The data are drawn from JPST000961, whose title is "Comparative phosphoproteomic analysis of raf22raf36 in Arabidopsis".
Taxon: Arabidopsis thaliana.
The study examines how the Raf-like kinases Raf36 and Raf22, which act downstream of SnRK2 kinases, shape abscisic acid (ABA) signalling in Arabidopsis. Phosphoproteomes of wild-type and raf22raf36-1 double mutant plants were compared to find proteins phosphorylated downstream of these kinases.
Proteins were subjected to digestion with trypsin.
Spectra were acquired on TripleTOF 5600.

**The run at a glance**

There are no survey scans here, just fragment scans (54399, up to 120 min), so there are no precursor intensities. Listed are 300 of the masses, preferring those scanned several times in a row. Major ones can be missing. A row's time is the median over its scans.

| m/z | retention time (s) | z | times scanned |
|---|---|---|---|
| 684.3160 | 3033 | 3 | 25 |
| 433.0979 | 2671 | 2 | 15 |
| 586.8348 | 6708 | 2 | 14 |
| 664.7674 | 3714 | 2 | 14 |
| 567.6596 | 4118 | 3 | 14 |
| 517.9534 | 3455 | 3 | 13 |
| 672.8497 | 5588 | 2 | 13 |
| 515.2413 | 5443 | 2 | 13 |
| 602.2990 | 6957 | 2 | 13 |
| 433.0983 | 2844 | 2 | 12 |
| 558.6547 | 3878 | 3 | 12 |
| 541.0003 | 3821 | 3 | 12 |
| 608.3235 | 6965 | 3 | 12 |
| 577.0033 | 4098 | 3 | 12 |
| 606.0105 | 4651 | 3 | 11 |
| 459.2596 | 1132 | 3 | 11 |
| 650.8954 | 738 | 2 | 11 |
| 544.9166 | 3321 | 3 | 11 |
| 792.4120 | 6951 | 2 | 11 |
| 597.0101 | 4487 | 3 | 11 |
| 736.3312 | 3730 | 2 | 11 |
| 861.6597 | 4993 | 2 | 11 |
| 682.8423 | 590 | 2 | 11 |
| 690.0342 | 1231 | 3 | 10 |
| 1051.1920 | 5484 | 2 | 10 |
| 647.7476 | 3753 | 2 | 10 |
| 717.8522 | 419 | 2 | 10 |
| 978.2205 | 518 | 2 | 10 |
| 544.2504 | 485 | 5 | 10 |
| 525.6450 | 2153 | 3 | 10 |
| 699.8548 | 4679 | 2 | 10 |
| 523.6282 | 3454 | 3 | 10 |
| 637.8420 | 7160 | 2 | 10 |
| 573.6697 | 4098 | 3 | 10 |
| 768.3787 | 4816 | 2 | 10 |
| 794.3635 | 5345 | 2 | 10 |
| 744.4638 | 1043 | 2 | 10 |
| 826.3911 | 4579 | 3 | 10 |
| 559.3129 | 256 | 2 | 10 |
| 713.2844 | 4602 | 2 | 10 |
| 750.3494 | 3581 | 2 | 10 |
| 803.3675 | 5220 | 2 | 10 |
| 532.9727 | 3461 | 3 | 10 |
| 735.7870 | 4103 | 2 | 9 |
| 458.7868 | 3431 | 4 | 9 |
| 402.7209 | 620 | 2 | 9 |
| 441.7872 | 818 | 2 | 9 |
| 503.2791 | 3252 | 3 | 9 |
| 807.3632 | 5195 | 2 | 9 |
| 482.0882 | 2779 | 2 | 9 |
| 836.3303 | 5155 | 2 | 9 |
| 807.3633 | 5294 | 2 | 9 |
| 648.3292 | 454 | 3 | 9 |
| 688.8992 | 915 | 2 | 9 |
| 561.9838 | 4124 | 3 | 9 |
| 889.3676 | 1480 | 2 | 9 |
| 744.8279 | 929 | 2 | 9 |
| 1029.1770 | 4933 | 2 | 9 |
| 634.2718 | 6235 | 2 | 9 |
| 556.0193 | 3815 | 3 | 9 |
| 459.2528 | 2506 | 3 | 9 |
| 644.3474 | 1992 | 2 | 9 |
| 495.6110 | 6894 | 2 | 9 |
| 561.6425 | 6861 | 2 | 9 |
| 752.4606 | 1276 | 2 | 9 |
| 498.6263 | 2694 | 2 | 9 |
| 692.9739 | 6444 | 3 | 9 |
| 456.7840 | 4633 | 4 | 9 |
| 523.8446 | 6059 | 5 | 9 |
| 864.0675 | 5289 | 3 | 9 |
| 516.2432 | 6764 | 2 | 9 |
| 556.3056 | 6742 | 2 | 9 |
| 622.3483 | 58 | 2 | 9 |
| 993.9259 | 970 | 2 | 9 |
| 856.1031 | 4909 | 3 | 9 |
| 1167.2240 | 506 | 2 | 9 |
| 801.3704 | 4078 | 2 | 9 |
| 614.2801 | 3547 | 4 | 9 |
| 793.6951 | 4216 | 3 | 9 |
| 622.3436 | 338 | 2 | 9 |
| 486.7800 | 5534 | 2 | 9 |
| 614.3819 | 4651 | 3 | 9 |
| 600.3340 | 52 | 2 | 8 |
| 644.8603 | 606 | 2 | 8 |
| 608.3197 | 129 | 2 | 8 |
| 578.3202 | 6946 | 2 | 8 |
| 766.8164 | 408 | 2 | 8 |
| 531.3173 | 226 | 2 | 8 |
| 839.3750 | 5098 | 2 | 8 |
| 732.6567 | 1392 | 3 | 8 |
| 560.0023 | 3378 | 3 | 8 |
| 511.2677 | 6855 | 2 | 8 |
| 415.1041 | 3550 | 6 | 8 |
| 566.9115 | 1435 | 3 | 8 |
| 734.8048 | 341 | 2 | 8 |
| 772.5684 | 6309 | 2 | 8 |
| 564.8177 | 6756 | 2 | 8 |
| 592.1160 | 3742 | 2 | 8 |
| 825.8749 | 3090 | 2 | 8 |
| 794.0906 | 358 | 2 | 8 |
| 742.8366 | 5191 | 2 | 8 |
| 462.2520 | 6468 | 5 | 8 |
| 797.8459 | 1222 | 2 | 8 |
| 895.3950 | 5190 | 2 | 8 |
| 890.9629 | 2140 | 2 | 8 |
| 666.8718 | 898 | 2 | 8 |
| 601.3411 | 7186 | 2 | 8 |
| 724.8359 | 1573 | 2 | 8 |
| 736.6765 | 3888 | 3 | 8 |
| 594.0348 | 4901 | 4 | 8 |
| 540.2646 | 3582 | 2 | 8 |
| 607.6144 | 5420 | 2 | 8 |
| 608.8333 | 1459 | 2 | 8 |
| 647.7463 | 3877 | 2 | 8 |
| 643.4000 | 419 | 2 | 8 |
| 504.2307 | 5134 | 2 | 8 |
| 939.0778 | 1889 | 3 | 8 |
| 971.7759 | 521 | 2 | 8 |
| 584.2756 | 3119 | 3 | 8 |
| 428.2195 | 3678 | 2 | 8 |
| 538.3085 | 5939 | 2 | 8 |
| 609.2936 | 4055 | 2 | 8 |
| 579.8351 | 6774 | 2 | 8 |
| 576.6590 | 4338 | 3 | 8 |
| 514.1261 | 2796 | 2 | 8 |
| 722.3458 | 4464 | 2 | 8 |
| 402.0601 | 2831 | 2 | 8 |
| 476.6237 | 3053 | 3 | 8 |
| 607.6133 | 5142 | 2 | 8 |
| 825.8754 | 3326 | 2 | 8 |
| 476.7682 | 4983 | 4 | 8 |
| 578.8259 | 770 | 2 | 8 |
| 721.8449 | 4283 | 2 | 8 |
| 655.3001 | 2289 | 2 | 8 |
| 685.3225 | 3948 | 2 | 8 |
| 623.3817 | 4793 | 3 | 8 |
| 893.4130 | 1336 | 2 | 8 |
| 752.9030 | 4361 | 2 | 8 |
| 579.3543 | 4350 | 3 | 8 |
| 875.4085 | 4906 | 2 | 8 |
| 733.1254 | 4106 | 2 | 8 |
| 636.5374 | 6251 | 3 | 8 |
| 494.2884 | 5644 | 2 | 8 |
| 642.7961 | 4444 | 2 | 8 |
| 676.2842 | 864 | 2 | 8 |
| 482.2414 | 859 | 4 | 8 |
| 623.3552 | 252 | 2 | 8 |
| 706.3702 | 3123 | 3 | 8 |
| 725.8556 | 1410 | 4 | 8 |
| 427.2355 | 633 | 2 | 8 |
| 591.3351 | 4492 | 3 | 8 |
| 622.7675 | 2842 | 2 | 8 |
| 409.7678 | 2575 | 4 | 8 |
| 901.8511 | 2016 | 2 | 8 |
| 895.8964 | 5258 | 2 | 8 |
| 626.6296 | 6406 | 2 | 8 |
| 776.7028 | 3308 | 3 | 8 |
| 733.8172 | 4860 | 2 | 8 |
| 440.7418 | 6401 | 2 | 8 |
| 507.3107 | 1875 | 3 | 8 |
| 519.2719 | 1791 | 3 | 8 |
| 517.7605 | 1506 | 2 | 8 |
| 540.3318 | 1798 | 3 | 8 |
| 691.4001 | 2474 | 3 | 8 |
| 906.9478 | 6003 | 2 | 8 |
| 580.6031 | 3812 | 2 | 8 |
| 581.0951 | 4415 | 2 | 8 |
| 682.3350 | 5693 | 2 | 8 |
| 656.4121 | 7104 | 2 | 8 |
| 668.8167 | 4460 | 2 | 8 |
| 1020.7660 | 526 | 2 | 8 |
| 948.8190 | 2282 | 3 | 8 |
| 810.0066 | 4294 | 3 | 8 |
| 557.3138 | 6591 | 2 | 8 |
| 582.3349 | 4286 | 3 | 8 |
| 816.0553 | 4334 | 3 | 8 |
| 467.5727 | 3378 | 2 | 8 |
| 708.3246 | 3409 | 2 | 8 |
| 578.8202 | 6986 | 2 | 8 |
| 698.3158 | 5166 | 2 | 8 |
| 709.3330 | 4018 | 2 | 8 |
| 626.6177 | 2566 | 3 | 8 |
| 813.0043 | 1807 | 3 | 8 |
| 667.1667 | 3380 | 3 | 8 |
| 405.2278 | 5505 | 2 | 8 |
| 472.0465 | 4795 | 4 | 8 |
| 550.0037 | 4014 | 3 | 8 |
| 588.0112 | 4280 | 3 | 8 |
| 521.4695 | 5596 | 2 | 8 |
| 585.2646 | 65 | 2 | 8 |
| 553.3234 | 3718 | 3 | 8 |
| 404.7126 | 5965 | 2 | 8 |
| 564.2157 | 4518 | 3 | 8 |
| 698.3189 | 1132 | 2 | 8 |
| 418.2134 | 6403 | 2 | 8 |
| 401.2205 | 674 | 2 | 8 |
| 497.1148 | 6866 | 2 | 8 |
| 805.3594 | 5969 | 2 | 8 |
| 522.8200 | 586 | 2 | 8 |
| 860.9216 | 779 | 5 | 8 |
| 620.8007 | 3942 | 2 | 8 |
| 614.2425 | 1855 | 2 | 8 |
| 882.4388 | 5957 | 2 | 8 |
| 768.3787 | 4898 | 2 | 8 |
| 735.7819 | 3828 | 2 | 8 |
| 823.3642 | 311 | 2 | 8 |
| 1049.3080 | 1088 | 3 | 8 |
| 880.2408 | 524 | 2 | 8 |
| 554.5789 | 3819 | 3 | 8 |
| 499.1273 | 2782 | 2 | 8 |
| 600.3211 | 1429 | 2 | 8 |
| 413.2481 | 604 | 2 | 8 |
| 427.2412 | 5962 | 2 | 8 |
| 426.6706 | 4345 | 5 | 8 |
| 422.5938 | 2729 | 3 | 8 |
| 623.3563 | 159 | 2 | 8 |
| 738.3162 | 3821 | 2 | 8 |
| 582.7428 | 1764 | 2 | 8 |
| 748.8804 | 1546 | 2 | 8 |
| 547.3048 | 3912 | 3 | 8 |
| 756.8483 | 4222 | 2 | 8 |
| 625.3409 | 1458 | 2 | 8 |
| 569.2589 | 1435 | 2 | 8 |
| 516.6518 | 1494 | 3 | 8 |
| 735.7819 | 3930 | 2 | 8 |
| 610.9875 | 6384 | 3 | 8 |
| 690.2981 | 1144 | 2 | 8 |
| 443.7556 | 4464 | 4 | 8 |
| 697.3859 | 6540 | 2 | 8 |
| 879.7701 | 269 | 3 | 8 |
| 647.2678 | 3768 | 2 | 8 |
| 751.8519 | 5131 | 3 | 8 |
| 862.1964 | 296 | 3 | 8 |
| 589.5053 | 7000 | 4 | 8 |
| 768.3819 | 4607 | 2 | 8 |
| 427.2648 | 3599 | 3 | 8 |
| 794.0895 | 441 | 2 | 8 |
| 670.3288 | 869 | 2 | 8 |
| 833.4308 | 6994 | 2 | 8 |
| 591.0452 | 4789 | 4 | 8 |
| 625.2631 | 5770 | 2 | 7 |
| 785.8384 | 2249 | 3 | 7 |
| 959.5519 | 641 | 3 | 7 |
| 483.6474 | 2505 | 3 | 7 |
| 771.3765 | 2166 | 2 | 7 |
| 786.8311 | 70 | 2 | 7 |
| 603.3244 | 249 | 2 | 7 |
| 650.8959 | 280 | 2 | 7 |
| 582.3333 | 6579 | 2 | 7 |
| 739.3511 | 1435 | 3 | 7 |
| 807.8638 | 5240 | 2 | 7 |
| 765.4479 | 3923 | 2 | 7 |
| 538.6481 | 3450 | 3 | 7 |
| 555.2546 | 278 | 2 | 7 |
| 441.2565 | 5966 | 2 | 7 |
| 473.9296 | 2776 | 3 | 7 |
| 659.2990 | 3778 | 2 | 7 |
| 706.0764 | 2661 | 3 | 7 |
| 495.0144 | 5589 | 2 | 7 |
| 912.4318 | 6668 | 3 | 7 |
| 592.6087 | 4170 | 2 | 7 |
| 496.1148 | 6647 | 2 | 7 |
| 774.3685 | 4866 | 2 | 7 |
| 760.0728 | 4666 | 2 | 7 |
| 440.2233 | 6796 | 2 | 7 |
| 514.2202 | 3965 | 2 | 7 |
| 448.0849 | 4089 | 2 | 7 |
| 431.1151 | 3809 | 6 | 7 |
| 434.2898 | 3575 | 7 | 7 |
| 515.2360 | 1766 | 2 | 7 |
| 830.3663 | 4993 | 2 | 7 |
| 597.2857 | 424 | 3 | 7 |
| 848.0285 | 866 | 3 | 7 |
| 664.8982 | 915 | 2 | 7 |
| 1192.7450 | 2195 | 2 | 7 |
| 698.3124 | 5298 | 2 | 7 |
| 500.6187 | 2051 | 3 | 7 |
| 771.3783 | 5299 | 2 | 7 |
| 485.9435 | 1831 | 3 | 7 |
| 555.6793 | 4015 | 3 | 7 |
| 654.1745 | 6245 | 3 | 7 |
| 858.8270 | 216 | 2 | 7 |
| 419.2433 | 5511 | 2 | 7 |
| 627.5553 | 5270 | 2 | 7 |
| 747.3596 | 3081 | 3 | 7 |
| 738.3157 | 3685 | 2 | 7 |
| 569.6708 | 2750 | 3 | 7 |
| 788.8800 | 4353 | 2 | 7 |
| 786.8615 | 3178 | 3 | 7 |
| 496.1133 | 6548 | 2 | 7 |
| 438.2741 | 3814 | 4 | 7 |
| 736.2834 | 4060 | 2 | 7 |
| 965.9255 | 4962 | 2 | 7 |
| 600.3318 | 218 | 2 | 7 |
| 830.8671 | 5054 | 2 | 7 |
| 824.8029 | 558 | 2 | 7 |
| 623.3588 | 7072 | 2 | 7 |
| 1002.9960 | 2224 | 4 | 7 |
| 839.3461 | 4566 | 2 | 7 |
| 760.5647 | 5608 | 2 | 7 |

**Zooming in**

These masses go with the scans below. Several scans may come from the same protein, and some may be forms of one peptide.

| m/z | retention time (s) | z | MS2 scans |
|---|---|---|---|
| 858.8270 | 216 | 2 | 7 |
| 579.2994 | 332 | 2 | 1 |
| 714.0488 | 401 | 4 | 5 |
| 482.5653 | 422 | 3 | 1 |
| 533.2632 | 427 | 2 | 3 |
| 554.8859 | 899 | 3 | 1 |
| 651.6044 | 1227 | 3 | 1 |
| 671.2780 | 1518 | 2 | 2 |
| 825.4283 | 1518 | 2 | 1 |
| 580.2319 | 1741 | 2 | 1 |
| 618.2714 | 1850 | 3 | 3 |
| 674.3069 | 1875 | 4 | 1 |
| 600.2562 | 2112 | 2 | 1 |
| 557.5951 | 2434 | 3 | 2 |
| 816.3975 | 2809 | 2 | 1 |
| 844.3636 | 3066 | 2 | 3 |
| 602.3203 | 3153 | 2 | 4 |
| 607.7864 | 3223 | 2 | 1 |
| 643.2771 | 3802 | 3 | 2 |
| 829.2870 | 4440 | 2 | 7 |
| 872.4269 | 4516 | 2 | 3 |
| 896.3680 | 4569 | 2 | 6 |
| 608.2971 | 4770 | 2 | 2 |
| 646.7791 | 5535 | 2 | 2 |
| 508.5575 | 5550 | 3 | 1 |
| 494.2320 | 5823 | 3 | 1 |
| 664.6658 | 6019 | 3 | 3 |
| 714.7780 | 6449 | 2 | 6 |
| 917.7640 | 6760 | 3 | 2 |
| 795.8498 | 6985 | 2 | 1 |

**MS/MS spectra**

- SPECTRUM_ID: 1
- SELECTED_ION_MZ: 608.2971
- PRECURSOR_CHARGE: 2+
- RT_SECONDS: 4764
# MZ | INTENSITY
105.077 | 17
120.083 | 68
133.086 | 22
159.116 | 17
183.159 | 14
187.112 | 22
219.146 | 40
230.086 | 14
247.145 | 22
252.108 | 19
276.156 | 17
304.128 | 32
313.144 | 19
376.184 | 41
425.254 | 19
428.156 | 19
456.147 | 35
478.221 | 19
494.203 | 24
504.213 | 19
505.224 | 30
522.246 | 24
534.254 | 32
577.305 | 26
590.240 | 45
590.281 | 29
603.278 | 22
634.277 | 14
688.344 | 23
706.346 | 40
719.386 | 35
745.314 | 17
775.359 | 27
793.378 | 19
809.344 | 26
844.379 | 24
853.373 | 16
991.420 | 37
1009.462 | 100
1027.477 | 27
Candidate: FVESAATSFSVA
Chance of being right: 99%
Protein: Oxygen-evolving enhancer protein 2-1, chloroplastic (PSBP1, Q42029)
Labelled peaks: 120.08: F immonium, 219.15: a2, 247.15: b2, 276.16: y3, 376.18: b3, 534.25: b5, 706.35: b7, 775.36: b8-18, 793.38: b8, 1009.46: b10-18, 1027.48: b10

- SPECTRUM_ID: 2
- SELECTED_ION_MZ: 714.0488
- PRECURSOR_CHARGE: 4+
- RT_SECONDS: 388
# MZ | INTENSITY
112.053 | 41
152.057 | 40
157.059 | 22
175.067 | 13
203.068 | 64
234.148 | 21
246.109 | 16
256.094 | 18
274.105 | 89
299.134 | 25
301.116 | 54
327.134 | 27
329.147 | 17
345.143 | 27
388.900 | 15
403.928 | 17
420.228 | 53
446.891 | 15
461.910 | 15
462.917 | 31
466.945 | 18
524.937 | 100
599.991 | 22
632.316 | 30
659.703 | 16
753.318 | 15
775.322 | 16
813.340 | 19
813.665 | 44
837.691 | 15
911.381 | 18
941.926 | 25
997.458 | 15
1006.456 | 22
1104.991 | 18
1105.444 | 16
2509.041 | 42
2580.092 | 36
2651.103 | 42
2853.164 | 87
Candidate: SDAAANDVETSGEHNRPDTSS[+79.9663]PDWSK
Chance of being right: 35%
Other candidates: SDAAANDVETS[+79.9663]GEHNRPDTSSPDWSK (confidence 20%); SDAAANDVET[+79.9663]SGEHNRPDTSSPDWSK (confidence 15%); SDAAANDVETSGEHNRPDTS[+79.9663]SPDWSK (confidence 10%)
The site of the modification is ambiguous.
Protein: RNA-binding motif protein 25 (RBM25, Q8VY15), if the peptide is right
Labelled peaks under the best match: 203.07: b2, 234.15: y2, 246.11: a3, 256.09: b3-18, 274.11: b3, 301.12: int AND, 327.13: b4-18, 329.15: int NDV, 345.14: b4, 420.23: y3, 632.32: y5, 775.32: y20(3+), 813.34: y21(3+), 941.93: y17-98(2+), 1006.46: y18-98(2+), 2509.04: y22, 2580.09: y23, 2651.10: y24, 2853.16: precursor

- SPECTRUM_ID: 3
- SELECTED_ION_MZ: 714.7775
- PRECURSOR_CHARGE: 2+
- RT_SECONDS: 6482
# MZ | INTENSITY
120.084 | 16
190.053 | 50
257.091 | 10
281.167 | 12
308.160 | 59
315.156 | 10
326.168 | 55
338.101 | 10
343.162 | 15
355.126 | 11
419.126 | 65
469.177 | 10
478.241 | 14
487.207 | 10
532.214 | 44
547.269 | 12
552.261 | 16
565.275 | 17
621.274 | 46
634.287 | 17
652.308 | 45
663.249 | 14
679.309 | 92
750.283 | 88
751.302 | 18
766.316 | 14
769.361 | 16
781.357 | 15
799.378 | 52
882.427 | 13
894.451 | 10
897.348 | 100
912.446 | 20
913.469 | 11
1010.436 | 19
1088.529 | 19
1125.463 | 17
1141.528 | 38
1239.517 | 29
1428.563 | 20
Candidate: [+42.0106]-M[+15.9949]NDLFSSSFS[+79.9663]R
Chance of being right: 75%
Other candidates: [+42.0106]-M[+15.9949]NDLFSSS[+79.9663]FSR (confidence 20%)
The site of the modification is ambiguous.
Protein: Syntaxin-121 (SYP121, Q9ZSD4)
Labelled peaks under the best match: 190.05: b1, 343.16: int NDL, 355.13: b3-64, 419.13: b3, 478.24: y4-98, 532.21: b4, 565.28: y5-98, 652.31: y6-98, 663.25: y5, 750.28: y6, 766.32: b6, 799.38: y7-98, 897.35: y7, 912.45: y8-98, 1010.44: y8, 1125.46: y9, 1141.53: y10-98, 1239.52: y10

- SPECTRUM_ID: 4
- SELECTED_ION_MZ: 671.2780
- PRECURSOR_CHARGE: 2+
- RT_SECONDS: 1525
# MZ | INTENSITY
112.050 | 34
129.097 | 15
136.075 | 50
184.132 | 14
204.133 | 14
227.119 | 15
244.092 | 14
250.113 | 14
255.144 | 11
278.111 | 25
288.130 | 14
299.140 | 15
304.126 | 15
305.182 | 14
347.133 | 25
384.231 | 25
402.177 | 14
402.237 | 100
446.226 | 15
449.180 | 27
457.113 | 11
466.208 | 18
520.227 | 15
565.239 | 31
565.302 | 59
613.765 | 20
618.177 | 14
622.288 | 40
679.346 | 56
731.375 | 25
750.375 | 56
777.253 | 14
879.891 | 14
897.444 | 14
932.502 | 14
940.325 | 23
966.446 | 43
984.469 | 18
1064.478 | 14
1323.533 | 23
Candidate: YNS[+79.9663]FANYPTGK
Chance of being right: 98%
Protein: Microtubule-associated protein TORTIFOLIA1 (TOR1, Q9T041)
Labelled peaks: 136.08: Y immonium, 204.13: y2, 278.11: b2, 305.18: y3, 347.13: b3-98, 384.23: y4-18, 402.24: y4, 565.24: b5-98, 565.30: y5, 622.29: precursor-98(2+), 679.35: y6, 750.38: y7, 777.25: b6, 897.44: y8, 940.33: b7

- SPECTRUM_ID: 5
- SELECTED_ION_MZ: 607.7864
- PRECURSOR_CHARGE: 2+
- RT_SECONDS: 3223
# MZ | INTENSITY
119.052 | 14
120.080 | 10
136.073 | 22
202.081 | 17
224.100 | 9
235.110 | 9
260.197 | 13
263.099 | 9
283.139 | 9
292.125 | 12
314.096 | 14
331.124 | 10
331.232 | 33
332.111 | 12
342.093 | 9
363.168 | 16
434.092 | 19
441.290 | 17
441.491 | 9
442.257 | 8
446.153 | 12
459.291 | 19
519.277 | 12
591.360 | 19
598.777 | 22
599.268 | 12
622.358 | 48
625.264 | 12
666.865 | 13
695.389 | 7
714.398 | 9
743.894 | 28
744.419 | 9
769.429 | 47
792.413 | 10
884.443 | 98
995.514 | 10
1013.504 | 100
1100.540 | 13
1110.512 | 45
Candidate: NSEDFYQALK
Chance of being right: 99%
Protein: Serine--tRNA ligase, cytoplasmic (At5g27470, Q39230)
Labelled peaks: 120.08: F immonium, 202.08: b2, 260.20: y2, 314.10: b3-17, 331.12: b3, 331.23: y3, 332.11: int SED, 363.17: int YQA, 446.15: b4, 459.29: y4, 598.78: precursor-18(2+), 599.27: precursor-17(2+), 622.36: y5, 769.43: y6, 884.44: y7, 1013.50: y8, 1100.54: y9

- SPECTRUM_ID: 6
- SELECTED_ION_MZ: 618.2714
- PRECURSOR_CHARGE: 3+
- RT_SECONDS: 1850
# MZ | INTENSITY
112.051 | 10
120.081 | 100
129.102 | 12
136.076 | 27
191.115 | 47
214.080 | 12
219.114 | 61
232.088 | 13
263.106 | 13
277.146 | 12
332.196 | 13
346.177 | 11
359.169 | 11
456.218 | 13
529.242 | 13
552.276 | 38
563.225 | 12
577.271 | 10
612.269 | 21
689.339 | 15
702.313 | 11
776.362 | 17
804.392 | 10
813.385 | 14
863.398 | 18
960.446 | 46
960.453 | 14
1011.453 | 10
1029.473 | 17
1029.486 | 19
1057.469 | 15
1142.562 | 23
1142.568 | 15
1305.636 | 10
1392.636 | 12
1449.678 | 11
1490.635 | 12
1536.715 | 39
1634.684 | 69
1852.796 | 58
Candidate: FASGSYLS[+79.9663]PSSHGYGQK
Chance of being right: 98%
Protein: Protein SHORT ROOT IN SALT MEDIUM 1 (RSA1, F4IS91)
Labelled peaks: 120.08: F immonium, 129.10: y1-18, 136.08: Y immonium, 191.12: a2, 219.11: b2, 332.20: y3, 552.28: y5, 612.27: precursor-18(3+), 689.34: y6, 702.31: y12(2+), 776.36: y7, 863.40: y8, 960.45: y9, 1029.47: y10-98, 1142.56: y11-98, 1305.64: y12-98, 1392.64: y13-98, 1449.68: y14-98, 1490.64: y13, 1536.72: y15-98, 1634.68: y15, 1852.80: precursor

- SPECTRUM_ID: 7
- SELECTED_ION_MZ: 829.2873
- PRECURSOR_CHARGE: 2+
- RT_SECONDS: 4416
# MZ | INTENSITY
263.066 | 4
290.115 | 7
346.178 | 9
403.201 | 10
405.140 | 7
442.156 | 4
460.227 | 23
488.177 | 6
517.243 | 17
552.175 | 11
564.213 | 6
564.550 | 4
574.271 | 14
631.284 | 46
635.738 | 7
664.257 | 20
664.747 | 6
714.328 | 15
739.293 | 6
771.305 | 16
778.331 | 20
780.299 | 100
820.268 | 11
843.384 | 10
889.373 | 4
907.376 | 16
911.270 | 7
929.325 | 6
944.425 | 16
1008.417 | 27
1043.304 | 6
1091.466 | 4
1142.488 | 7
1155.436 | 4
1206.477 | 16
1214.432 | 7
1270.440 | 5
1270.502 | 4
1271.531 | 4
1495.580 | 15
Candidate: S[+79.9663]YGDM[+15.9949]TEM[+15.9949]GGGGGGGGR
Chance of being right: 99%
Protein: Putative clathrin assembly protein At2g25430 (At2g25430, Q8LF20)
Labelled peaks: 290.12: b3-98, 346.18: y4, 403.20: y5, 405.14: b4-98, 460.23: y6, 517.24: y7, 552.18: b5-98, 574.27: y8, 631.28: y9, 635.74: y14(2+), 664.26: y15(2+), 714.33: y10-64, 778.33: y10, 780.30: precursor-98(2+), 820.27: precursor-18(2+), 889.37: y11-18, 907.38: y11, 944.43: y12-64, 1008.42: y12, 1155.44: y13, 1206.48: y14-64, 1214.43: b13-98, 1270.50: y14

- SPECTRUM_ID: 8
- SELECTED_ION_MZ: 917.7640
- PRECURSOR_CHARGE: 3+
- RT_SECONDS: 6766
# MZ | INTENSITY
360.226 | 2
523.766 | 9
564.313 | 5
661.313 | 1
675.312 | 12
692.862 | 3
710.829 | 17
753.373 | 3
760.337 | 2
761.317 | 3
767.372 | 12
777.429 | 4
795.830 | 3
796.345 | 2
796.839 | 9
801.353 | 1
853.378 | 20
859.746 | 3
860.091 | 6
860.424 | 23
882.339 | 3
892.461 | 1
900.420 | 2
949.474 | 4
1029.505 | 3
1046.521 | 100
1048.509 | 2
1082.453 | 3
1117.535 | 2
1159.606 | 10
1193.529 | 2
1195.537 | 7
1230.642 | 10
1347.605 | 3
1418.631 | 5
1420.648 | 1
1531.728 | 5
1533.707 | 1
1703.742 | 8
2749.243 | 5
Candidate: DC[+57.0215]LLSDPLRAEASQIISALC[+305.0682]DR
Chance of being right: 35%
Protein: Uncharacterized protein (At5g47690, A0A178U9B2), if the peptide is right
Labelled peaks: 801.35: b7, 882.34: y5, 1082.45: y7, 1195.54: y8

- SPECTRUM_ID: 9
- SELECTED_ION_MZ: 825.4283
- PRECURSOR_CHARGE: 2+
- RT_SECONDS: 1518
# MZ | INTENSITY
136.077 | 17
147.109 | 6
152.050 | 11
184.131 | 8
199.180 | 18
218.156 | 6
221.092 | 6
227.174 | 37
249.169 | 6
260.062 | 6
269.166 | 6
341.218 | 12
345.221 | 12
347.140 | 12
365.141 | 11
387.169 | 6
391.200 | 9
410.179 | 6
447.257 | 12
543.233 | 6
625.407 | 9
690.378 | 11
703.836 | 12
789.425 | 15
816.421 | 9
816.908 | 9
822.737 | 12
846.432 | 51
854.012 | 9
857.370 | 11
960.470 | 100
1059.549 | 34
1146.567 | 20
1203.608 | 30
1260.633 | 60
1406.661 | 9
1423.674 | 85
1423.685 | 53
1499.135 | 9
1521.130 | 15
Candidate: IIYGGSVNGGNSAELAK
Chance of being right: 99%
Protein: Triosephosphate isomerase, chloroplastic (TIM, Q9SKP6)
Labelled peaks: 136.08: Y immonium, 199.18: a2, 221.09: int YG, 227.17: b2, 391.20: int IYGG, 447.26: b4, 690.38: b7, 703.84: y15-17(2+), 789.43: y8, 816.42: precursor-18(2+), 816.91: precursor-17(2+), 846.43: y9, 960.47: y10, 1059.55: y11, 1146.57: y12, 1203.61: y13, 1260.63: y14, 1406.66: y15-17, 1423.69: y15

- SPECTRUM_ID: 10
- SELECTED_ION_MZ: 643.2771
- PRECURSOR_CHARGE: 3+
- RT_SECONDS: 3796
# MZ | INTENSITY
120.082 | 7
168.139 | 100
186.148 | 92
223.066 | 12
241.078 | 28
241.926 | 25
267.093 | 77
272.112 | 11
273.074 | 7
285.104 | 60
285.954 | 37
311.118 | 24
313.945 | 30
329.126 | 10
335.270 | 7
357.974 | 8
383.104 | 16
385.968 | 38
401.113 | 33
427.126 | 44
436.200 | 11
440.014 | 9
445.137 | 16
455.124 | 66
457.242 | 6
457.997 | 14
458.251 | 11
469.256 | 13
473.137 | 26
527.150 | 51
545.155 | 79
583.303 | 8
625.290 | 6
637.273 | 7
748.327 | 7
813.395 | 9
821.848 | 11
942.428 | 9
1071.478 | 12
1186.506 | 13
Candidate: DGLM[+15.9949]ATHDEETENFFR
Chance of being right: 90%
Protein: Phospholipase D alpha 1 (PLDALPHA1, Q38882) (or a close relative)
Labelled peaks: 120.08: F immonium, 469.26: y3, 583.30: y4, 637.27: precursor-18(3+), 748.33: y12(2+), 813.40: y6, 821.85: y13(2+), 942.43: y7, 1071.48: y8, 1186.51: y9

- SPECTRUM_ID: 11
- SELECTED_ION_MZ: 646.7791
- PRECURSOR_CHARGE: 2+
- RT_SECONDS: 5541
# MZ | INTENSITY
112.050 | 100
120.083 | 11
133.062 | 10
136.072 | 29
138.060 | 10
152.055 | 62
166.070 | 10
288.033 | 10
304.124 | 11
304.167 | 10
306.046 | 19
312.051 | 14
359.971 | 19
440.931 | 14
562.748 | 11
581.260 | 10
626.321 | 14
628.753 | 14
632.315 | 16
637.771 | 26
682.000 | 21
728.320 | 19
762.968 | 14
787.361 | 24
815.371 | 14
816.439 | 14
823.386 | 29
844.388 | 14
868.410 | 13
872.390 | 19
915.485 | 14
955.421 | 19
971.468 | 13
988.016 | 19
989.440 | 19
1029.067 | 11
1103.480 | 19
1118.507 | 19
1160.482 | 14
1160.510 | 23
Candidate: SSYSRFSSSGGGGG
Chance of being right: 99%
Protein: Keratin, type I cytoskeletal 9 (KRT9, P35527, Homo sapiens) (or a close relative), a common contaminant
Labelled peaks: 120.08: F immonium, 133.06: y2, 304.12: y5, 581.26: b5, 637.77: precursor-18(2+), 815.37: b7, 955.42: y11, 989.44: b9, 1103.48: b11, 1118.51: y12, 1160.51: b12

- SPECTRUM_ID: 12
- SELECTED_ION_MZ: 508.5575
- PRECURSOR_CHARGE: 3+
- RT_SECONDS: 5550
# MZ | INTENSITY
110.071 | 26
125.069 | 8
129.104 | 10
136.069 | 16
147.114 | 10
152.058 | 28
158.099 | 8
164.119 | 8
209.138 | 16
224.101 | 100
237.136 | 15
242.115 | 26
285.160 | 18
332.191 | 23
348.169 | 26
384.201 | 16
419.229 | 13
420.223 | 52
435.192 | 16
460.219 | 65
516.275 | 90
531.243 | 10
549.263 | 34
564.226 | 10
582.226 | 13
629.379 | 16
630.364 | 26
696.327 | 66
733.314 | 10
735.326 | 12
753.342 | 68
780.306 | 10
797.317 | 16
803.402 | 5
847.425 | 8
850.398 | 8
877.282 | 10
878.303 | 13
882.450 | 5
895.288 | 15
Candidate: HVES[+79.9663]M[+15.9949]SQLPSGAGK
Chance of being right: 55%
Other candidates: HVESM[+15.9949]S[+79.9663]QLPSGAGK (confidence 45%)
The site of the modification is ambiguous.
Protein: Acetyl-coenzyme A synthetase, chloroplastic/glyoxysomal (ACS, B9DGD6)
Labelled peaks under the best match: 110.07: H immonium, 129.10: y1-18, 147.11: y1, 209.14: a2, 237.14: b2, 242.12: int PSG, 332.19: y4, 348.17: b3-18, 419.23: y5, 435.19: b4-98, 516.28: y6, 582.23: b5-98, 797.32: b7-98, 877.28: b7-18, 895.29: b7

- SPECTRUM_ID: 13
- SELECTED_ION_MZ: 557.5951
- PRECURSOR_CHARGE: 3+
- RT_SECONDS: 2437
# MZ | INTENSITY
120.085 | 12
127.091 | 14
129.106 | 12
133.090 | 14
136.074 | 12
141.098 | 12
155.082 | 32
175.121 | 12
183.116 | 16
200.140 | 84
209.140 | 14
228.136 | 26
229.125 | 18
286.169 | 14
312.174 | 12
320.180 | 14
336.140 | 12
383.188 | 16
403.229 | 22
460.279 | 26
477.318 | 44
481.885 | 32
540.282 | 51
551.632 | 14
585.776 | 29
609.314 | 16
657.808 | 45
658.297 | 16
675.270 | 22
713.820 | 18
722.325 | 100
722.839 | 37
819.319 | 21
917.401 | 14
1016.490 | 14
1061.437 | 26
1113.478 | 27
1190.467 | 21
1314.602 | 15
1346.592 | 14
Candidate: NLPGVELC[+305.0682]HVER
Chance of being right: 85%
Protein: Large ribosomal subunit protein uL4y (RPL4D, P49691) (or a close relative)
Labelled peaks: 175.12: y1, 200.14: a2, 228.14: b2, 403.23: y3, 481.89: y10(3+), 540.28: y4, 713.82: y10-17(2+), 722.33: y10(2+), 1061.44: y6, 1113.48: b8-18, 1346.59: y9

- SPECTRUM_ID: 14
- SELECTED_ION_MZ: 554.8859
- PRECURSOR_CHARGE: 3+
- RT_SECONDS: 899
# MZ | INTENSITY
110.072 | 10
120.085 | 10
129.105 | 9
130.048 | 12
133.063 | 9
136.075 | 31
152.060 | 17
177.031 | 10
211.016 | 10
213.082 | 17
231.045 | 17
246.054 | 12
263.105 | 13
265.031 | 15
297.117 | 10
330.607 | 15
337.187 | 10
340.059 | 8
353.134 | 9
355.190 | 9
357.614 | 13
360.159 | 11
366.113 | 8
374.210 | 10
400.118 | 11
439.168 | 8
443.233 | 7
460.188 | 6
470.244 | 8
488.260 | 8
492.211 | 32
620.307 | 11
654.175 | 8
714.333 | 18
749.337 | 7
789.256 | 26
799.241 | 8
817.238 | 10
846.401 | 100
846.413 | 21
Candidate: SGC[+305.0682]TYPEKPDFN
Chance of being right: 85%
Protein: Adenosine kinase 1 (ADK1, Q9SF85) (or a close relative)
Labelled peaks: 133.06: y1, 136.08: Y immonium, 263.11: y2-17, 360.16: int PDF, 492.21: y4, 620.31: y5, 654.18: b4, 749.34: y6, 789.26: a5, 799.24: b5-18, 817.24: b5, 846.40: y7

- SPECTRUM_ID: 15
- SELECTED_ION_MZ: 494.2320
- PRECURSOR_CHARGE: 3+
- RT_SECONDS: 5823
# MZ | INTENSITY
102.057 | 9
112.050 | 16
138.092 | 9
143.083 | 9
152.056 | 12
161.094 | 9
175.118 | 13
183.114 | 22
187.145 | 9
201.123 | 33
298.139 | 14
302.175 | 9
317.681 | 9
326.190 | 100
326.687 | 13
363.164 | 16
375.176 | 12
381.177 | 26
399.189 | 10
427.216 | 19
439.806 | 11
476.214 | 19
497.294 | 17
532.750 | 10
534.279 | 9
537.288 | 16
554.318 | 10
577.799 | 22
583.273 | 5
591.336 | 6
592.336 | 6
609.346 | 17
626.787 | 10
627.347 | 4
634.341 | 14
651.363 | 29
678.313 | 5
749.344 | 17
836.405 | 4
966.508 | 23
Candidate: EVSTLSDPGS[+79.9663]PRR
Chance of being right: 99%
Protein: AT4g05150/C17L7_70 (At4g05150, Q940N7)
Labelled peaks: 175.12: y1, 201.12: a2, 298.14: y4(2+), 326.19: y6-98(2+), 375.18: y6(2+), 399.19: b4-18, 427.22: y8-98(2+), 497.29: y4-98, 532.75: y9(2+), 534.28: y10-98(2+), 554.32: y5-98, 577.80: y11-98(2+), 583.27: y10(2+), 626.79: y11(2+), 651.36: y6-98, 749.34: y6, 966.51: y9-98

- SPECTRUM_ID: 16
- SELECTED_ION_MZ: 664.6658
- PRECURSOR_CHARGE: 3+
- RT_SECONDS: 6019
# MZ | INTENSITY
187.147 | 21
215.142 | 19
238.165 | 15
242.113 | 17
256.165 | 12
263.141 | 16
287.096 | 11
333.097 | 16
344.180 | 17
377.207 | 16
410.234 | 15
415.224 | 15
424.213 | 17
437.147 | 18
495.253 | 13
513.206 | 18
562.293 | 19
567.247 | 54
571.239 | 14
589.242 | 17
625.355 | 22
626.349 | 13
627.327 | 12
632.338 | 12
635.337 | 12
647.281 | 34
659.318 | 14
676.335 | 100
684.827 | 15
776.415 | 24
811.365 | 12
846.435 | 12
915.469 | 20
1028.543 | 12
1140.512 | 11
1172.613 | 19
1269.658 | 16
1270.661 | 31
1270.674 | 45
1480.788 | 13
Candidate: TLEAPLPGSLS[+79.9663]AVNNATTR
Chance of being right: 95%
Protein: Acyl-CoA-binding domain-containing protein 4 (ACBP4, Q9MA55)
Labelled peaks: 187.15: a2, 215.14: b2, 242.11: int PGS, 344.18: b3, 377.21: y3, 415.22: b4, 562.29: y5, 625.36: b6, 635.34: y13-98(2+), 659.32: y6-17, 676.34: y6, 846.44: y8, 915.47: y9-98, 1028.54: y10-98, 1172.61: y12-98, 1269.66: y13-98

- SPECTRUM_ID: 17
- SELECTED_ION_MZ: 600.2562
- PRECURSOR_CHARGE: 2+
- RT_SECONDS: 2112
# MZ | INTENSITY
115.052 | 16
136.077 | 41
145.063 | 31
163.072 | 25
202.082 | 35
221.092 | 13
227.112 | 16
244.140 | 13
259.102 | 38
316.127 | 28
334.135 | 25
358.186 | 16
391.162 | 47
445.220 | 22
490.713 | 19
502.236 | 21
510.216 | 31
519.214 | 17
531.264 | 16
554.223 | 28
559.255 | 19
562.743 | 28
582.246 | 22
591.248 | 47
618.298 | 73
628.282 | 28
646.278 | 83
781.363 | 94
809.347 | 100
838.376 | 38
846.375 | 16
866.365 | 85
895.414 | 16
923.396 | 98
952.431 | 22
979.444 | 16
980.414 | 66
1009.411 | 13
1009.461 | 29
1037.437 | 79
Candidate: GSRGGSGGSYGGGGS
Chance of being right: 99%
Protein: Keratin, type I cytoskeletal 9 (KRT9, P35527, Homo sapiens) (or a close relative), a common contaminant
Labelled peaks: 136.08: Y immonium, 145.06: b2, 163.07: y2, 202.08: y3-18, 221.09: int YG, 244.14: int SR, 259.10: y4-18, 316.13: y5-18, 334.14: y5, 358.19: b4, 490.71: b12(2+), 502.24: b6, 510.22: b13-18(2+), 519.21: b13(2+), 531.26: a7, 559.26: b7, 562.74: y14-18(2+), 591.25: precursor-18(2+), 838.38: a10, 866.37: b10, 923.40: b11, 980.41: b12, 1037.44: b13

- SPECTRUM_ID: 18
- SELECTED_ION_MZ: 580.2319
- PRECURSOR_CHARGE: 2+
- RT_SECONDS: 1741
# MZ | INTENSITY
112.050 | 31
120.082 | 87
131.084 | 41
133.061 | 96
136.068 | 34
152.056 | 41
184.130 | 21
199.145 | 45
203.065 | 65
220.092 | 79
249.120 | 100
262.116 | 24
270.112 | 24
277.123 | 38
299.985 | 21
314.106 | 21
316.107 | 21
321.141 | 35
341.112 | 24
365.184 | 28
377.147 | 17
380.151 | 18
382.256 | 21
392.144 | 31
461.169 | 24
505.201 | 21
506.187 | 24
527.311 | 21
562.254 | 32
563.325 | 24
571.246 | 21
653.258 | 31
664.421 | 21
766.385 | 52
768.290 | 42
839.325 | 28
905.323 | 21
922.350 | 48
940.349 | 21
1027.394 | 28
Candidate: FEDNFDATSN
Chance of being right: 99%
Protein: Oxygen-evolving enhancer protein 2-1, chloroplastic (PSBP1, Q42029)
Labelled peaks: 120.08: F immonium, 133.06: y1, 203.07: y2-17, 220.09: y2, 249.12: a2, 277.12: b2, 321.14: y3, 377.15: int DNF, 392.14: b3, 506.19: b4, 653.26: b5, 768.29: b6, 839.33: b7, 922.35: b8-18, 1027.39: b9

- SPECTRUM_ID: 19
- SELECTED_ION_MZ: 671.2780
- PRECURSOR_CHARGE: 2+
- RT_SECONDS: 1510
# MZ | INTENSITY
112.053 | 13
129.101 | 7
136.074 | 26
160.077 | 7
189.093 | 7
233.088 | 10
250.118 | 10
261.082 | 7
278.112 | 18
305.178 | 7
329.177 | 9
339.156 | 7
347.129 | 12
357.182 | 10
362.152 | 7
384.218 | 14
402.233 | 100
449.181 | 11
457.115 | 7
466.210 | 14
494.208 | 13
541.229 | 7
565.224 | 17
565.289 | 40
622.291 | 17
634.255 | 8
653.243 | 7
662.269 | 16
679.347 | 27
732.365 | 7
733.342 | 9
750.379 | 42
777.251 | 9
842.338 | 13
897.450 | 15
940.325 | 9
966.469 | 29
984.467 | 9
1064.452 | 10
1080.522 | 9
The same precursor as scan 4 and at about the same time. Shared peaks include scan 4's b6, b7, y3, y4, y5, y6, y7 and y8.
Candidate: YNS[+79.9663]FANYPTGK
Chance of being right: 99%
Protein: Microtubule-associated protein TORTIFOLIA1 (TOR1, Q9T041)
Labelled peaks: 129.10: y1-18, 136.07: Y immonium, 250.12: a2, 278.11: b2, 305.18: y3, 347.13: b3-98, 384.22: y4-18, 402.23: y4, 494.21: b4-98, 565.29: y5, 622.29: precursor-98(2+), 662.27: precursor-18(2+), 679.35: y6, 732.37: y7-18, 733.34: y7-17, 750.38: y7, 777.25: b6, 842.34: b7-98, 897.45: y8, 940.33: b7, 966.47: y9-98, 1064.45: y9, 1080.52: y10-98

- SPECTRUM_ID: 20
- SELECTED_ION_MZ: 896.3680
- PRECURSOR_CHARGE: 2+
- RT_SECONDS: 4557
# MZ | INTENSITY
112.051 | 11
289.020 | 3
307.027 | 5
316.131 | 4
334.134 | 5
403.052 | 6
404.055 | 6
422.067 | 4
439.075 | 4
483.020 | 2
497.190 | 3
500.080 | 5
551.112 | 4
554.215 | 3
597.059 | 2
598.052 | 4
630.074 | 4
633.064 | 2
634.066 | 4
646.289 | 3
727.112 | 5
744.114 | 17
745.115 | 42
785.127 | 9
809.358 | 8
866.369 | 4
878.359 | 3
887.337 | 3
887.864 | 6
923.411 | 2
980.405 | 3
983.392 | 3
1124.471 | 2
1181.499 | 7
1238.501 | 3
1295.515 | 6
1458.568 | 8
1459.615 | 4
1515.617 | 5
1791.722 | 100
Against scan 17, this peptide measures about 592.22 Da heavier. The peaks in common include that scan's b10, b11 and b12.
Candidate: GSRGGSGGSYGGGGSGGGYGGGS
Chance of being right: 90%
Protein: Keratin, type I cytoskeletal 9 (KRT9, P35527, Homo sapiens) (or a close relative), a common contaminant
Labelled peaks: 497.19: y6, 554.22: y7, 866.37: b10, 887.34: precursor-18(2+), 887.86: precursor-17(2+), 923.41: b11, 980.41: b12, 1181.50: b15, 1238.50: b16, 1295.52: b17, 1515.62: b19

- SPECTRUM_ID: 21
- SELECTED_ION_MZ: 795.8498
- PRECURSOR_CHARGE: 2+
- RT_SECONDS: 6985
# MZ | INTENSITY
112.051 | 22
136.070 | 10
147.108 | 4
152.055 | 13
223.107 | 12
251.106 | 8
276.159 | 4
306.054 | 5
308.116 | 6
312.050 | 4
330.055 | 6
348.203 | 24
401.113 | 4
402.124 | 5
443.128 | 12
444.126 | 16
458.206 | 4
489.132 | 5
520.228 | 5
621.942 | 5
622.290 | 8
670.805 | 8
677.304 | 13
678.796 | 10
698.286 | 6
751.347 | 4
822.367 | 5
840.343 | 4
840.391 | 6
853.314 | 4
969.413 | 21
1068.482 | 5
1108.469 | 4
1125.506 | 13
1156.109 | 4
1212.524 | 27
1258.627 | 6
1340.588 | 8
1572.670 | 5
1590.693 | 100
Candidate: SYGASGVEYSDQAEK
Chance of being right: 99%
Protein: Formate--tetrahydrofolate ligase (THFS, Q9SPK5)
Labelled peaks: 223.11: a2, 251.11: b2, 276.16: y2, 622.29: b7, 670.81: y13(2+), 677.30: y6, 822.37: y7-18, 969.41: y8, 1068.48: y9, 1108.47: y10-17, 1125.51: y10, 1212.52: y11, 1340.59: y13, 1590.69: precursor

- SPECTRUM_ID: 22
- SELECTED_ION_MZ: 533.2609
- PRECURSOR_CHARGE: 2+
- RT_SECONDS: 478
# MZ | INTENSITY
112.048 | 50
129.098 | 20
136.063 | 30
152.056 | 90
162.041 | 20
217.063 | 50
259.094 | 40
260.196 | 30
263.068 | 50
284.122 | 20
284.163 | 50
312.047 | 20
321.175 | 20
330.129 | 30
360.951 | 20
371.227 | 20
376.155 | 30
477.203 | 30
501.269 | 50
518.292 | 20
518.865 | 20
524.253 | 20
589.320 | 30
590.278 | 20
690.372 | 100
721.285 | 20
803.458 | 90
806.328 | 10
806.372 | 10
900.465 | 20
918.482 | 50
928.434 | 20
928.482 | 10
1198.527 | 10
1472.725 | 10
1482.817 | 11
Candidate: M[+15.9949]DLTAEELK
Chance of being right: 99%
Protein: Malate dehydrogenase 1, cytoplasmic (MDH1, P93819) (or a close relative)
Labelled peaks: 259.09: int EE, 260.20: y2, 263.07: b2, 330.13: int AEE, 371.23: y3-18, 376.16: b3, 477.20: b4, 518.29: y4, 524.25: precursor-18(2+), 589.32: y5, 690.37: y6, 803.46: y7, 806.33: b7, 900.47: y8-18, 918.48: y8

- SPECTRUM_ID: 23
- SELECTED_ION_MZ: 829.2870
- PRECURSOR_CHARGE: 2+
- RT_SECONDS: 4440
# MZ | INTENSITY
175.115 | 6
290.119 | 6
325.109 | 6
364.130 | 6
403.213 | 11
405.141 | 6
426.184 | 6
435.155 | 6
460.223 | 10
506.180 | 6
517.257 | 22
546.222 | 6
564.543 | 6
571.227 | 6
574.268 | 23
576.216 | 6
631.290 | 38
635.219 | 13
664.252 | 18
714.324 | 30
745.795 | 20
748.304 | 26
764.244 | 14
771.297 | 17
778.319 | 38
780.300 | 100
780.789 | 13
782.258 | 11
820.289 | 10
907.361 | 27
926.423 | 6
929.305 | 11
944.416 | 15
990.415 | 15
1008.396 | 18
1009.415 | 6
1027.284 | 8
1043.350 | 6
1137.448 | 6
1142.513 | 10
Same precursor as scan 7 and at about the same time. Shared peaks include that scan's y6, y8, y9, y10, y11 and y15(2+).
Candidate: S[+79.9663]YGDM[+15.9949]TEM[+15.9949]GGGGGGGGR
Chance of being right: 75%
Other candidates: SYGDM[+15.9949]T[+79.9663]EM[+15.9949]GGGGGGGGR (confidence 20%)
The site of the modification is ambiguous.
Protein: Putative clathrin assembly protein At2g25430 (At2g25430, Q8LF20)
Labelled peaks under the best match: 290.12: b3-98, 405.14: b4-98, 435.16: int TEM[+15.9949]G, 460.22: y6, 517.26: y7, 574.27: y8, 631.29: y9, 664.25: y15(2+), 714.32: y10-64, 745.80: y16(2+), 778.32: y10, 780.30: precursor-98(2+), 782.26: b7-98, 820.29: precursor-18(2+), 907.36: y11, 929.31: b8-98, 944.42: y12-64, 990.42: y12-18, 1027.28: b8, 1043.35: b10-98, 1137.45: y13-18

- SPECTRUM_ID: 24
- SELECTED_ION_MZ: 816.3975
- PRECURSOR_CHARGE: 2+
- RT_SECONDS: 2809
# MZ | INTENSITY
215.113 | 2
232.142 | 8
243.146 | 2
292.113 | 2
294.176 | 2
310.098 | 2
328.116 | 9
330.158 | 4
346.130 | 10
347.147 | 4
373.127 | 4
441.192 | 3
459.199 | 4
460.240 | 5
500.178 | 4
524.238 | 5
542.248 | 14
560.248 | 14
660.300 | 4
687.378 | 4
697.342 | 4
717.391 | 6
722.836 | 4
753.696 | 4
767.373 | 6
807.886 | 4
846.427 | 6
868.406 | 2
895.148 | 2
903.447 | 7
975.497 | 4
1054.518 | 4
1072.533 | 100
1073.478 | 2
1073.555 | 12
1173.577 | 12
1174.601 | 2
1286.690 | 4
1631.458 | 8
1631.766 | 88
Candidate: ESELTPSNSNILDGR
Chance of being right: 90%
Protein: Peptidyl-prolyl cis-trans isomerase CYP38, chloroplastic (CYP38, Q9SSA5)
Labelled peaks: 215.11: y2-17, 232.14: y2, 328.12: b3-18, 346.13: b3, 441.19: b4-18, 542.25: b5-18, 560.25: b5, 687.38: y6, 807.89: precursor-17(2+), 975.50: y9, 1054.52: y10-18, 1072.53: y10, 1173.58: y11, 1286.69: y12

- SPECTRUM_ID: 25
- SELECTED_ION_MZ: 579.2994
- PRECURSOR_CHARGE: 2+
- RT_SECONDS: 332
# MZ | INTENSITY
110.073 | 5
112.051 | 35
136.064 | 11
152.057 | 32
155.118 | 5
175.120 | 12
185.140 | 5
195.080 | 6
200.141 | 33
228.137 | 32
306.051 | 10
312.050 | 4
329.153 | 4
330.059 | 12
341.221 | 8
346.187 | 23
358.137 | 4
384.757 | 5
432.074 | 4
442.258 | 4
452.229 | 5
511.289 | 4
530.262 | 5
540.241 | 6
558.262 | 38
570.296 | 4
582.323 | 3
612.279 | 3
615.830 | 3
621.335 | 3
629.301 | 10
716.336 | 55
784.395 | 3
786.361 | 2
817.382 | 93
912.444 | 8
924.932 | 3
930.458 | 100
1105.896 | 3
Candidate: NILTSAPDGNR
Chance of being right: 99%
Protein: Alternative NAD(P)H-ubiquinone oxidoreductase C1, chloroplastic/mitochondrial (NDC1, Q8GXR9)
Labelled peaks: 175.12: y1, 200.14: a2, 228.14: b2, 329.15: y3-17, 341.22: b3, 346.19: y3, 442.26: b4, 511.29: b5-18, 558.26: y5, 570.30: precursor-18(2+), 582.32: b6-18, 612.28: y6-17, 629.30: y6, 716.34: y7, 817.38: y8, 912.44: y9-18, 930.46: y9

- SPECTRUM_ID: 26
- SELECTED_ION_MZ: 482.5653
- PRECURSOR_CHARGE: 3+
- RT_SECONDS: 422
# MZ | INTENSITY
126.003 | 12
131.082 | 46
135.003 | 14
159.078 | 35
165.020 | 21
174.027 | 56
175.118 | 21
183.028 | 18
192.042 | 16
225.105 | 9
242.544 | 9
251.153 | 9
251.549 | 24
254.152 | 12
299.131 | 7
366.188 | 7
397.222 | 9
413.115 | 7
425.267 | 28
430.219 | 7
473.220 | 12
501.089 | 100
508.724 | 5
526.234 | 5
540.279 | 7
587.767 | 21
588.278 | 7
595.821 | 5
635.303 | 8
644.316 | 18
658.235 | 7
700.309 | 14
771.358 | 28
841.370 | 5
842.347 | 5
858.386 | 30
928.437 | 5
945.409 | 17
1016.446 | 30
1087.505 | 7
Candidate: SALSAASSAC[+57.0215]DHIR
Chance of being right: 99%
Protein: Malate dehydrogenase 1, cytoplasmic (MDH1, P93819) (or a close relative)
Labelled peaks: 131.08: a2, 159.08: b2, 175.12: y1, 254.15: b3-18, 425.27: y3, 473.22: y8(2+), 508.72: y9(2+), 540.28: y4, 587.77: y11(2+), 635.30: y12-18(2+), 644.32: y12(2+), 700.31: y5, 771.36: y6, 841.37: y7-17, 858.39: y7, 945.41: y8, 1016.45: y9, 1087.51: y10

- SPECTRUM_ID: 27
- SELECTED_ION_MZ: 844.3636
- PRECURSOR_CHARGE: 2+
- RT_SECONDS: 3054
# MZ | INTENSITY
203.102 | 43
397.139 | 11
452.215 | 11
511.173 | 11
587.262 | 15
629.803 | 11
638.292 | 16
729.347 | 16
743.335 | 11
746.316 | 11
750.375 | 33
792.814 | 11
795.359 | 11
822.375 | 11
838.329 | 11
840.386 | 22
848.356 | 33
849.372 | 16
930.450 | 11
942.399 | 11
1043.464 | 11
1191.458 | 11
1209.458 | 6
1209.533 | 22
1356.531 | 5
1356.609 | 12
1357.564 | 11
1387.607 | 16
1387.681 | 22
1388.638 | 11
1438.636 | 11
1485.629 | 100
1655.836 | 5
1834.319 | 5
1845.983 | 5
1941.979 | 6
Candidate: SKT[+79.9663]PEPQPTYFEPS
Chance of being right: 50%
Other candidates: S[+79.9663]KTPEPQPTYFEPS (confidence 30%)
The site of the modification is ambiguous.
Protein: PEARLI 4 protein (pEARLI 4, Q39177), if the peptide is right
Labelled peaks under the best match: 203.10: y2, 629.80: b11-98(2+), 638.29: int PTYFE, 743.34: y6, 750.38: b7-98, 822.38: y7-18, 840.39: y7, 848.36: b7, 1209.53: b10, 1356.61: b11, 1387.68: b12-98, 1485.63: b12

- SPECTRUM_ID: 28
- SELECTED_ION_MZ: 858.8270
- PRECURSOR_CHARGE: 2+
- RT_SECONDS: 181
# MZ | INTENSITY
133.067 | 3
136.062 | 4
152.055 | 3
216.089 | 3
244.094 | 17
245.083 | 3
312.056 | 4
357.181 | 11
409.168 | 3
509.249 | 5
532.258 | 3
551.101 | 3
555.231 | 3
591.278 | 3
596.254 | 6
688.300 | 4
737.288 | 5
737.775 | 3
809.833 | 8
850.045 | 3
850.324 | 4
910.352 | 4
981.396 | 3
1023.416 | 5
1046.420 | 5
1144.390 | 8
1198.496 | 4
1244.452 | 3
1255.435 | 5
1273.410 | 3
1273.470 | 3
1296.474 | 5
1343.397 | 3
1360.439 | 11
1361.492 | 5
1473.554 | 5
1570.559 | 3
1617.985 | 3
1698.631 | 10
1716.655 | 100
Candidate: DQLSESM[+15.9949]S[+79.9663]FSSQM[+15.9949]K
Chance of being right: 60%
Other candidates: DQLSESM[+15.9949]SFS[+79.9663]SQM[+15.9949]K (confidence 30%)
The site of the modification is ambiguous.
Protein: 1,4-alpha-glucan branching enzyme (AT9943_LOCUS18239, A0A7G2F5C1)
Labelled peaks under the best match: 244.09: b2, 357.18: b3, 509.25: y4, 555.23: b5-18, 688.30: y12-98(2+), 737.29: y12(2+), 809.83: precursor-98(2+), 850.32: precursor-17(2+), 910.35: y7, 1023.42: b9-98, 1046.42: y9-98, 1144.39: y9, 1255.44: y10-18, 1273.47: y10, 1473.55: y12, 1570.56: b13, 1716.66: precursor

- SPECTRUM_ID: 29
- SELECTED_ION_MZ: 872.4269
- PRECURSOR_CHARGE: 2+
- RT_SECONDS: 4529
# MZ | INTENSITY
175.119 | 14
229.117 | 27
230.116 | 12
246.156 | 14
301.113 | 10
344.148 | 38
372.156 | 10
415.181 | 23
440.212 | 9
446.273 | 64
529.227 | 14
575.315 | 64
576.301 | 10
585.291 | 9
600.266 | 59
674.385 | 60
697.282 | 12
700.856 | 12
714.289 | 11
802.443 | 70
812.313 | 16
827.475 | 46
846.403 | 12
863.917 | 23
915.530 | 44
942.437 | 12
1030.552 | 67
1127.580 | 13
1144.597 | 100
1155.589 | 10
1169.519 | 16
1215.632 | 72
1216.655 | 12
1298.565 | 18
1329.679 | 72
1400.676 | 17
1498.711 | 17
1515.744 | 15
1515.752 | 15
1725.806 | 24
Candidate: DIDANANDLQVESLAR
Chance of being right: 99%
Protein: Cysteine proteinase inhibitor 1 (CYS1, Q945Q1)
Labelled peaks: 175.12: y1, 229.12: b2, 246.16: y2, 301.11: int DAN, 344.15: b3, 415.18: b4, 446.27: y4, 529.23: b5, 575.32: y5, 600.27: b6, 674.39: y6, 697.28: b7-17, 700.86: y13(2+), 802.44: y7, 812.31: b8-17, 863.92: precursor-17(2+), 915.53: y8, 1030.55: y9, 1127.58: y10-17, 1144.60: y10, 1215.63: y11, 1329.68: y12, 1498.71: b14, 1515.74: y14

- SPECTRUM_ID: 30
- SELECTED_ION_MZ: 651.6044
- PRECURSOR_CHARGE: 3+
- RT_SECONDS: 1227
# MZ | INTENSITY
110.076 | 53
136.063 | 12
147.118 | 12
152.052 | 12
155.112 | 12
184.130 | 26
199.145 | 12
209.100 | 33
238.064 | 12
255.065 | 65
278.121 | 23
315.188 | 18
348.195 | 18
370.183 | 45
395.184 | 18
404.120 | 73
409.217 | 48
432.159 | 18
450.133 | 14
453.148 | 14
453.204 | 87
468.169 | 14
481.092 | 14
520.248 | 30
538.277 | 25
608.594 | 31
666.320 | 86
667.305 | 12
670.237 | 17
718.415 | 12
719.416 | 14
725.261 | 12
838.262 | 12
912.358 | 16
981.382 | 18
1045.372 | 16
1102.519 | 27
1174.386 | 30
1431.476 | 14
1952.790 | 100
Candidate: HASIEQIDM[+15.9949]C[+305.0682]EIDK
Chance of being right: 30%
Protein: Spermidine synthase 1 (SPDSYN1, Q9ZUB3), if the peptide is right
Labelled peaks: 209.10: b2, 278.12: b3-18, 409.22: b4, 520.25: b5-18, 666.32: b6, 725.26: b10(2+), 912.36: y5, 1174.39: y7, 1952.79: precursor

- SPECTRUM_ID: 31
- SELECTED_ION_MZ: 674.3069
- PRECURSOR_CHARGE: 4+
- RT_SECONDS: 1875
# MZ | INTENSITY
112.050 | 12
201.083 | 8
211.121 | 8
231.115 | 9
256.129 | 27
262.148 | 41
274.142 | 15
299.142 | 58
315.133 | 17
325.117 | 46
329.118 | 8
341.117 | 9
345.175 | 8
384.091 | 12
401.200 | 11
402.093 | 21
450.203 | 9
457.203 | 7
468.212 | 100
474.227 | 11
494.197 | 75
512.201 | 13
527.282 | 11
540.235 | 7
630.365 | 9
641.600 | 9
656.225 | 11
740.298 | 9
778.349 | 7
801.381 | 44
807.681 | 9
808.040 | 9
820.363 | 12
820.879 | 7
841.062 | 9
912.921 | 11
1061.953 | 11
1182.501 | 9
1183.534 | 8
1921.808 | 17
Candidate: SSVAEVTVPSS[+79.9663]PYKHEDPTEPDSR
Chance of being right: 80%
Other candidates: SSVAEVTVPSSPY[+79.9663]KHEDPTEPDSR (confidence 10%)
The site of the modification is ambiguous.
Protein: Brefeldin A-inhibited guanine nucleotide-exchange protein 5 (BIG5, F4IXW2)
Labelled peaks under the best match: 256.13: b3-18, 262.15: y2, 274.14: b3, 345.18: b4, 457.20: y4-17, 474.23: b5, 540.24: int PTEPD, 801.38: y7, 807.68: y21(3+), 820.36: y14-98(2+), 1182.50: y10, 1921.81: y16

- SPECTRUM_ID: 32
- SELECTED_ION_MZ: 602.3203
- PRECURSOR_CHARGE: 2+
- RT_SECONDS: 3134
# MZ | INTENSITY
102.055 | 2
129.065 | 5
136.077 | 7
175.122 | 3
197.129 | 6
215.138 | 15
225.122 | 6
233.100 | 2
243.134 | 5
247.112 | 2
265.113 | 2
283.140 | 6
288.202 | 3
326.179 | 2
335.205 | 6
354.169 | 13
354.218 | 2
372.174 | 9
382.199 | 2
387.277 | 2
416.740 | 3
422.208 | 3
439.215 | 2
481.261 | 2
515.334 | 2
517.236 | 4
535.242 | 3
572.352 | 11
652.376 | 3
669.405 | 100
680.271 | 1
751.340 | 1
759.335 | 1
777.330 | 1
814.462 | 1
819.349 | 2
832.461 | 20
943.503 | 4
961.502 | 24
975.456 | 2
Candidate: EIEYPGQVLR
Chance of being right: 99%
Protein: Oxygen-evolving enhancer protein 2-1, chloroplastic (PSBP1, Q42029)
Labelled peaks: 102.06: a1, 136.08: Y immonium, 175.12: y1, 215.14: a2, 225.12: b2-18, 243.13: b2, 283.14: int PGQ, 288.20: y2, 335.21: y6(2+), 354.17: b3-18, 372.17: b3, 387.28: y3, 416.74: y7(2+), 481.26: y8(2+), 515.33: y4, 517.24: b4-18, 535.24: b4, 572.35: y5, 652.38: y6-17, 669.41: y6, 832.46: y7, 943.50: y8-18, 961.50: y8

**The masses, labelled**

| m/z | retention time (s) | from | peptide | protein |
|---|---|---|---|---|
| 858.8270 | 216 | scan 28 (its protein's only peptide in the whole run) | DQLSESM[+15.9949]S[+79.9663]FSSQM[+15.9949]K (site uncertain) | 1,4-alpha-glucan branching enzyme (A0A7G2F5C1) (rests on one peptide) |
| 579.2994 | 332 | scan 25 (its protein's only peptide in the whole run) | NILTSAPDGNR | NDC1 (rests on one peptide) |
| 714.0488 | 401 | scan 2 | SDAAANDVETSGEHNRPDTSS[+79.9663]PDWSK (only a guess) | RBM25, if the peptide is right |
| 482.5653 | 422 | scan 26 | SALSAASSAC[+57.0215]DHIR | MDH1 (or a close relative) |
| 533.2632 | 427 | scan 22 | M[+15.9949]DLTAEELK | MDH1 (or a close relative) |
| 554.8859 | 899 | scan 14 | SGC[+305.0682]TYPEKPDFN | ADK1 (or a close relative) |
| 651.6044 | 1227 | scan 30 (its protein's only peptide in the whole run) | HASIEQIDM[+15.9949]C[+305.0682]EIDK (only a guess) | SPDSYN1, if the peptide is right (rests on one peptide) |
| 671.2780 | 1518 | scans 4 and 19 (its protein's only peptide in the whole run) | YNS[+79.9663]FANYPTGK | TOR1 (rests on one peptide) |
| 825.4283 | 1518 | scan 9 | IIYGGSVNGGNSAELAK | TIM |
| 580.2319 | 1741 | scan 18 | FEDNFDATSN | PSBP1 |
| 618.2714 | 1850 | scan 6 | FASGSYLS[+79.9663]PSSHGYGQK | RSA1 |
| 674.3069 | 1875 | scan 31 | SSVAEVTVPSS[+79.9663]PYKHEDPTEPDSR (site uncertain) | BIG5 |
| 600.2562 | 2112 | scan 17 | GSRGGSGGSYGGGGS | KRT9 of Homo sapiens (or a close relative), a contaminant |
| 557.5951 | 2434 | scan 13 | NLPGVELC[+305.0682]HVER | RPL4D (or a close relative) |
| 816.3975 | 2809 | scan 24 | ESELTPSNSNILDGR | CYP38 |
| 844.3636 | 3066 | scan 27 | SKT[+79.9663]PEPQPTYFEPS (uncertain) | pEARLI 4, if the peptide is right |
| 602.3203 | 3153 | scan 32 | EIEYPGQVLR | PSBP1 |
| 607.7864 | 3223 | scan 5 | NSEDFYQALK | At5g27470 |
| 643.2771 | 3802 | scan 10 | DGLM[+15.9949]ATHDEETENFFR | PLDALPHA1 (or a close relative) |
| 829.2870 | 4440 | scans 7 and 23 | S[+79.9663]YGDM[+15.9949]TEM[+15.9949]GGGGGGGGR | At2g25430 |
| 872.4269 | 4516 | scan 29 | DIDANANDLQVESLAR | CYS1 |
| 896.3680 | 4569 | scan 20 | GSRGGSGGSYGGGGSGGGYGGGS | KRT9 of Homo sapiens (or a close relative), a contaminant |
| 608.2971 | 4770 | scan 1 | FVESAATSFSVA | PSBP1 |
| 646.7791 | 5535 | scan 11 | SSYSRFSSSGGGGG | KRT9 of Homo sapiens (or a close relative), a contaminant |
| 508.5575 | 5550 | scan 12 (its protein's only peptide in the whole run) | HVES[+79.9663]M[+15.9949]SQLPSGAGK (site uncertain) | ACS (rests on one peptide) |
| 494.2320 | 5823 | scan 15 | EVSTLSDPGS[+79.9663]PRR | AT4g05150/C17L7_70 (Q940N7) |
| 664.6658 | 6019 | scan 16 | TLEAPLPGSLS[+79.9663]AVNNATTR | ACBP4 |
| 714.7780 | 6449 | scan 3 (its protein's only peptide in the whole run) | [+42.0106]-M[+15.9949]NDLFSSSFS[+79.9663]R (site uncertain) | SYP121 (rests on one peptide) |
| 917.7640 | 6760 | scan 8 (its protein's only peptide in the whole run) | DC[+57.0215]LLSDPLRAEASQIISALC[+305.0682]DR (only a guess) | Uncharacterized protein (A0A178U9B2), if the peptide is right (rests on one peptide) |
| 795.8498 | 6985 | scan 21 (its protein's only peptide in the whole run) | SYGASGVEYSDQAEK | THFS (rests on one peptide) |

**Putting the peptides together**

- Scans 1, 18 and 32: 3 peptides of Oxygen-evolving enhancer protein 2-1, chloroplastic (PSBP1, Q42029). These scans cover residues 116-135 and 252-263 of its 263 residues.
- Scans 11, 17 and 20: 3 peptides of Keratin, type I cytoskeletal 9 (KRT9, P35527, Homo sapiens), a common contaminant. These scans cover residues 30-43 and 488-510 of its 623 residues.
- Scans 22 and 26: 2 peptides of Malate dehydrogenase 1, cytoplasmic (MDH1, P93819). These scans cover residues 243-256 and 313-321 of its 332 residues. Each could also come from a close relative.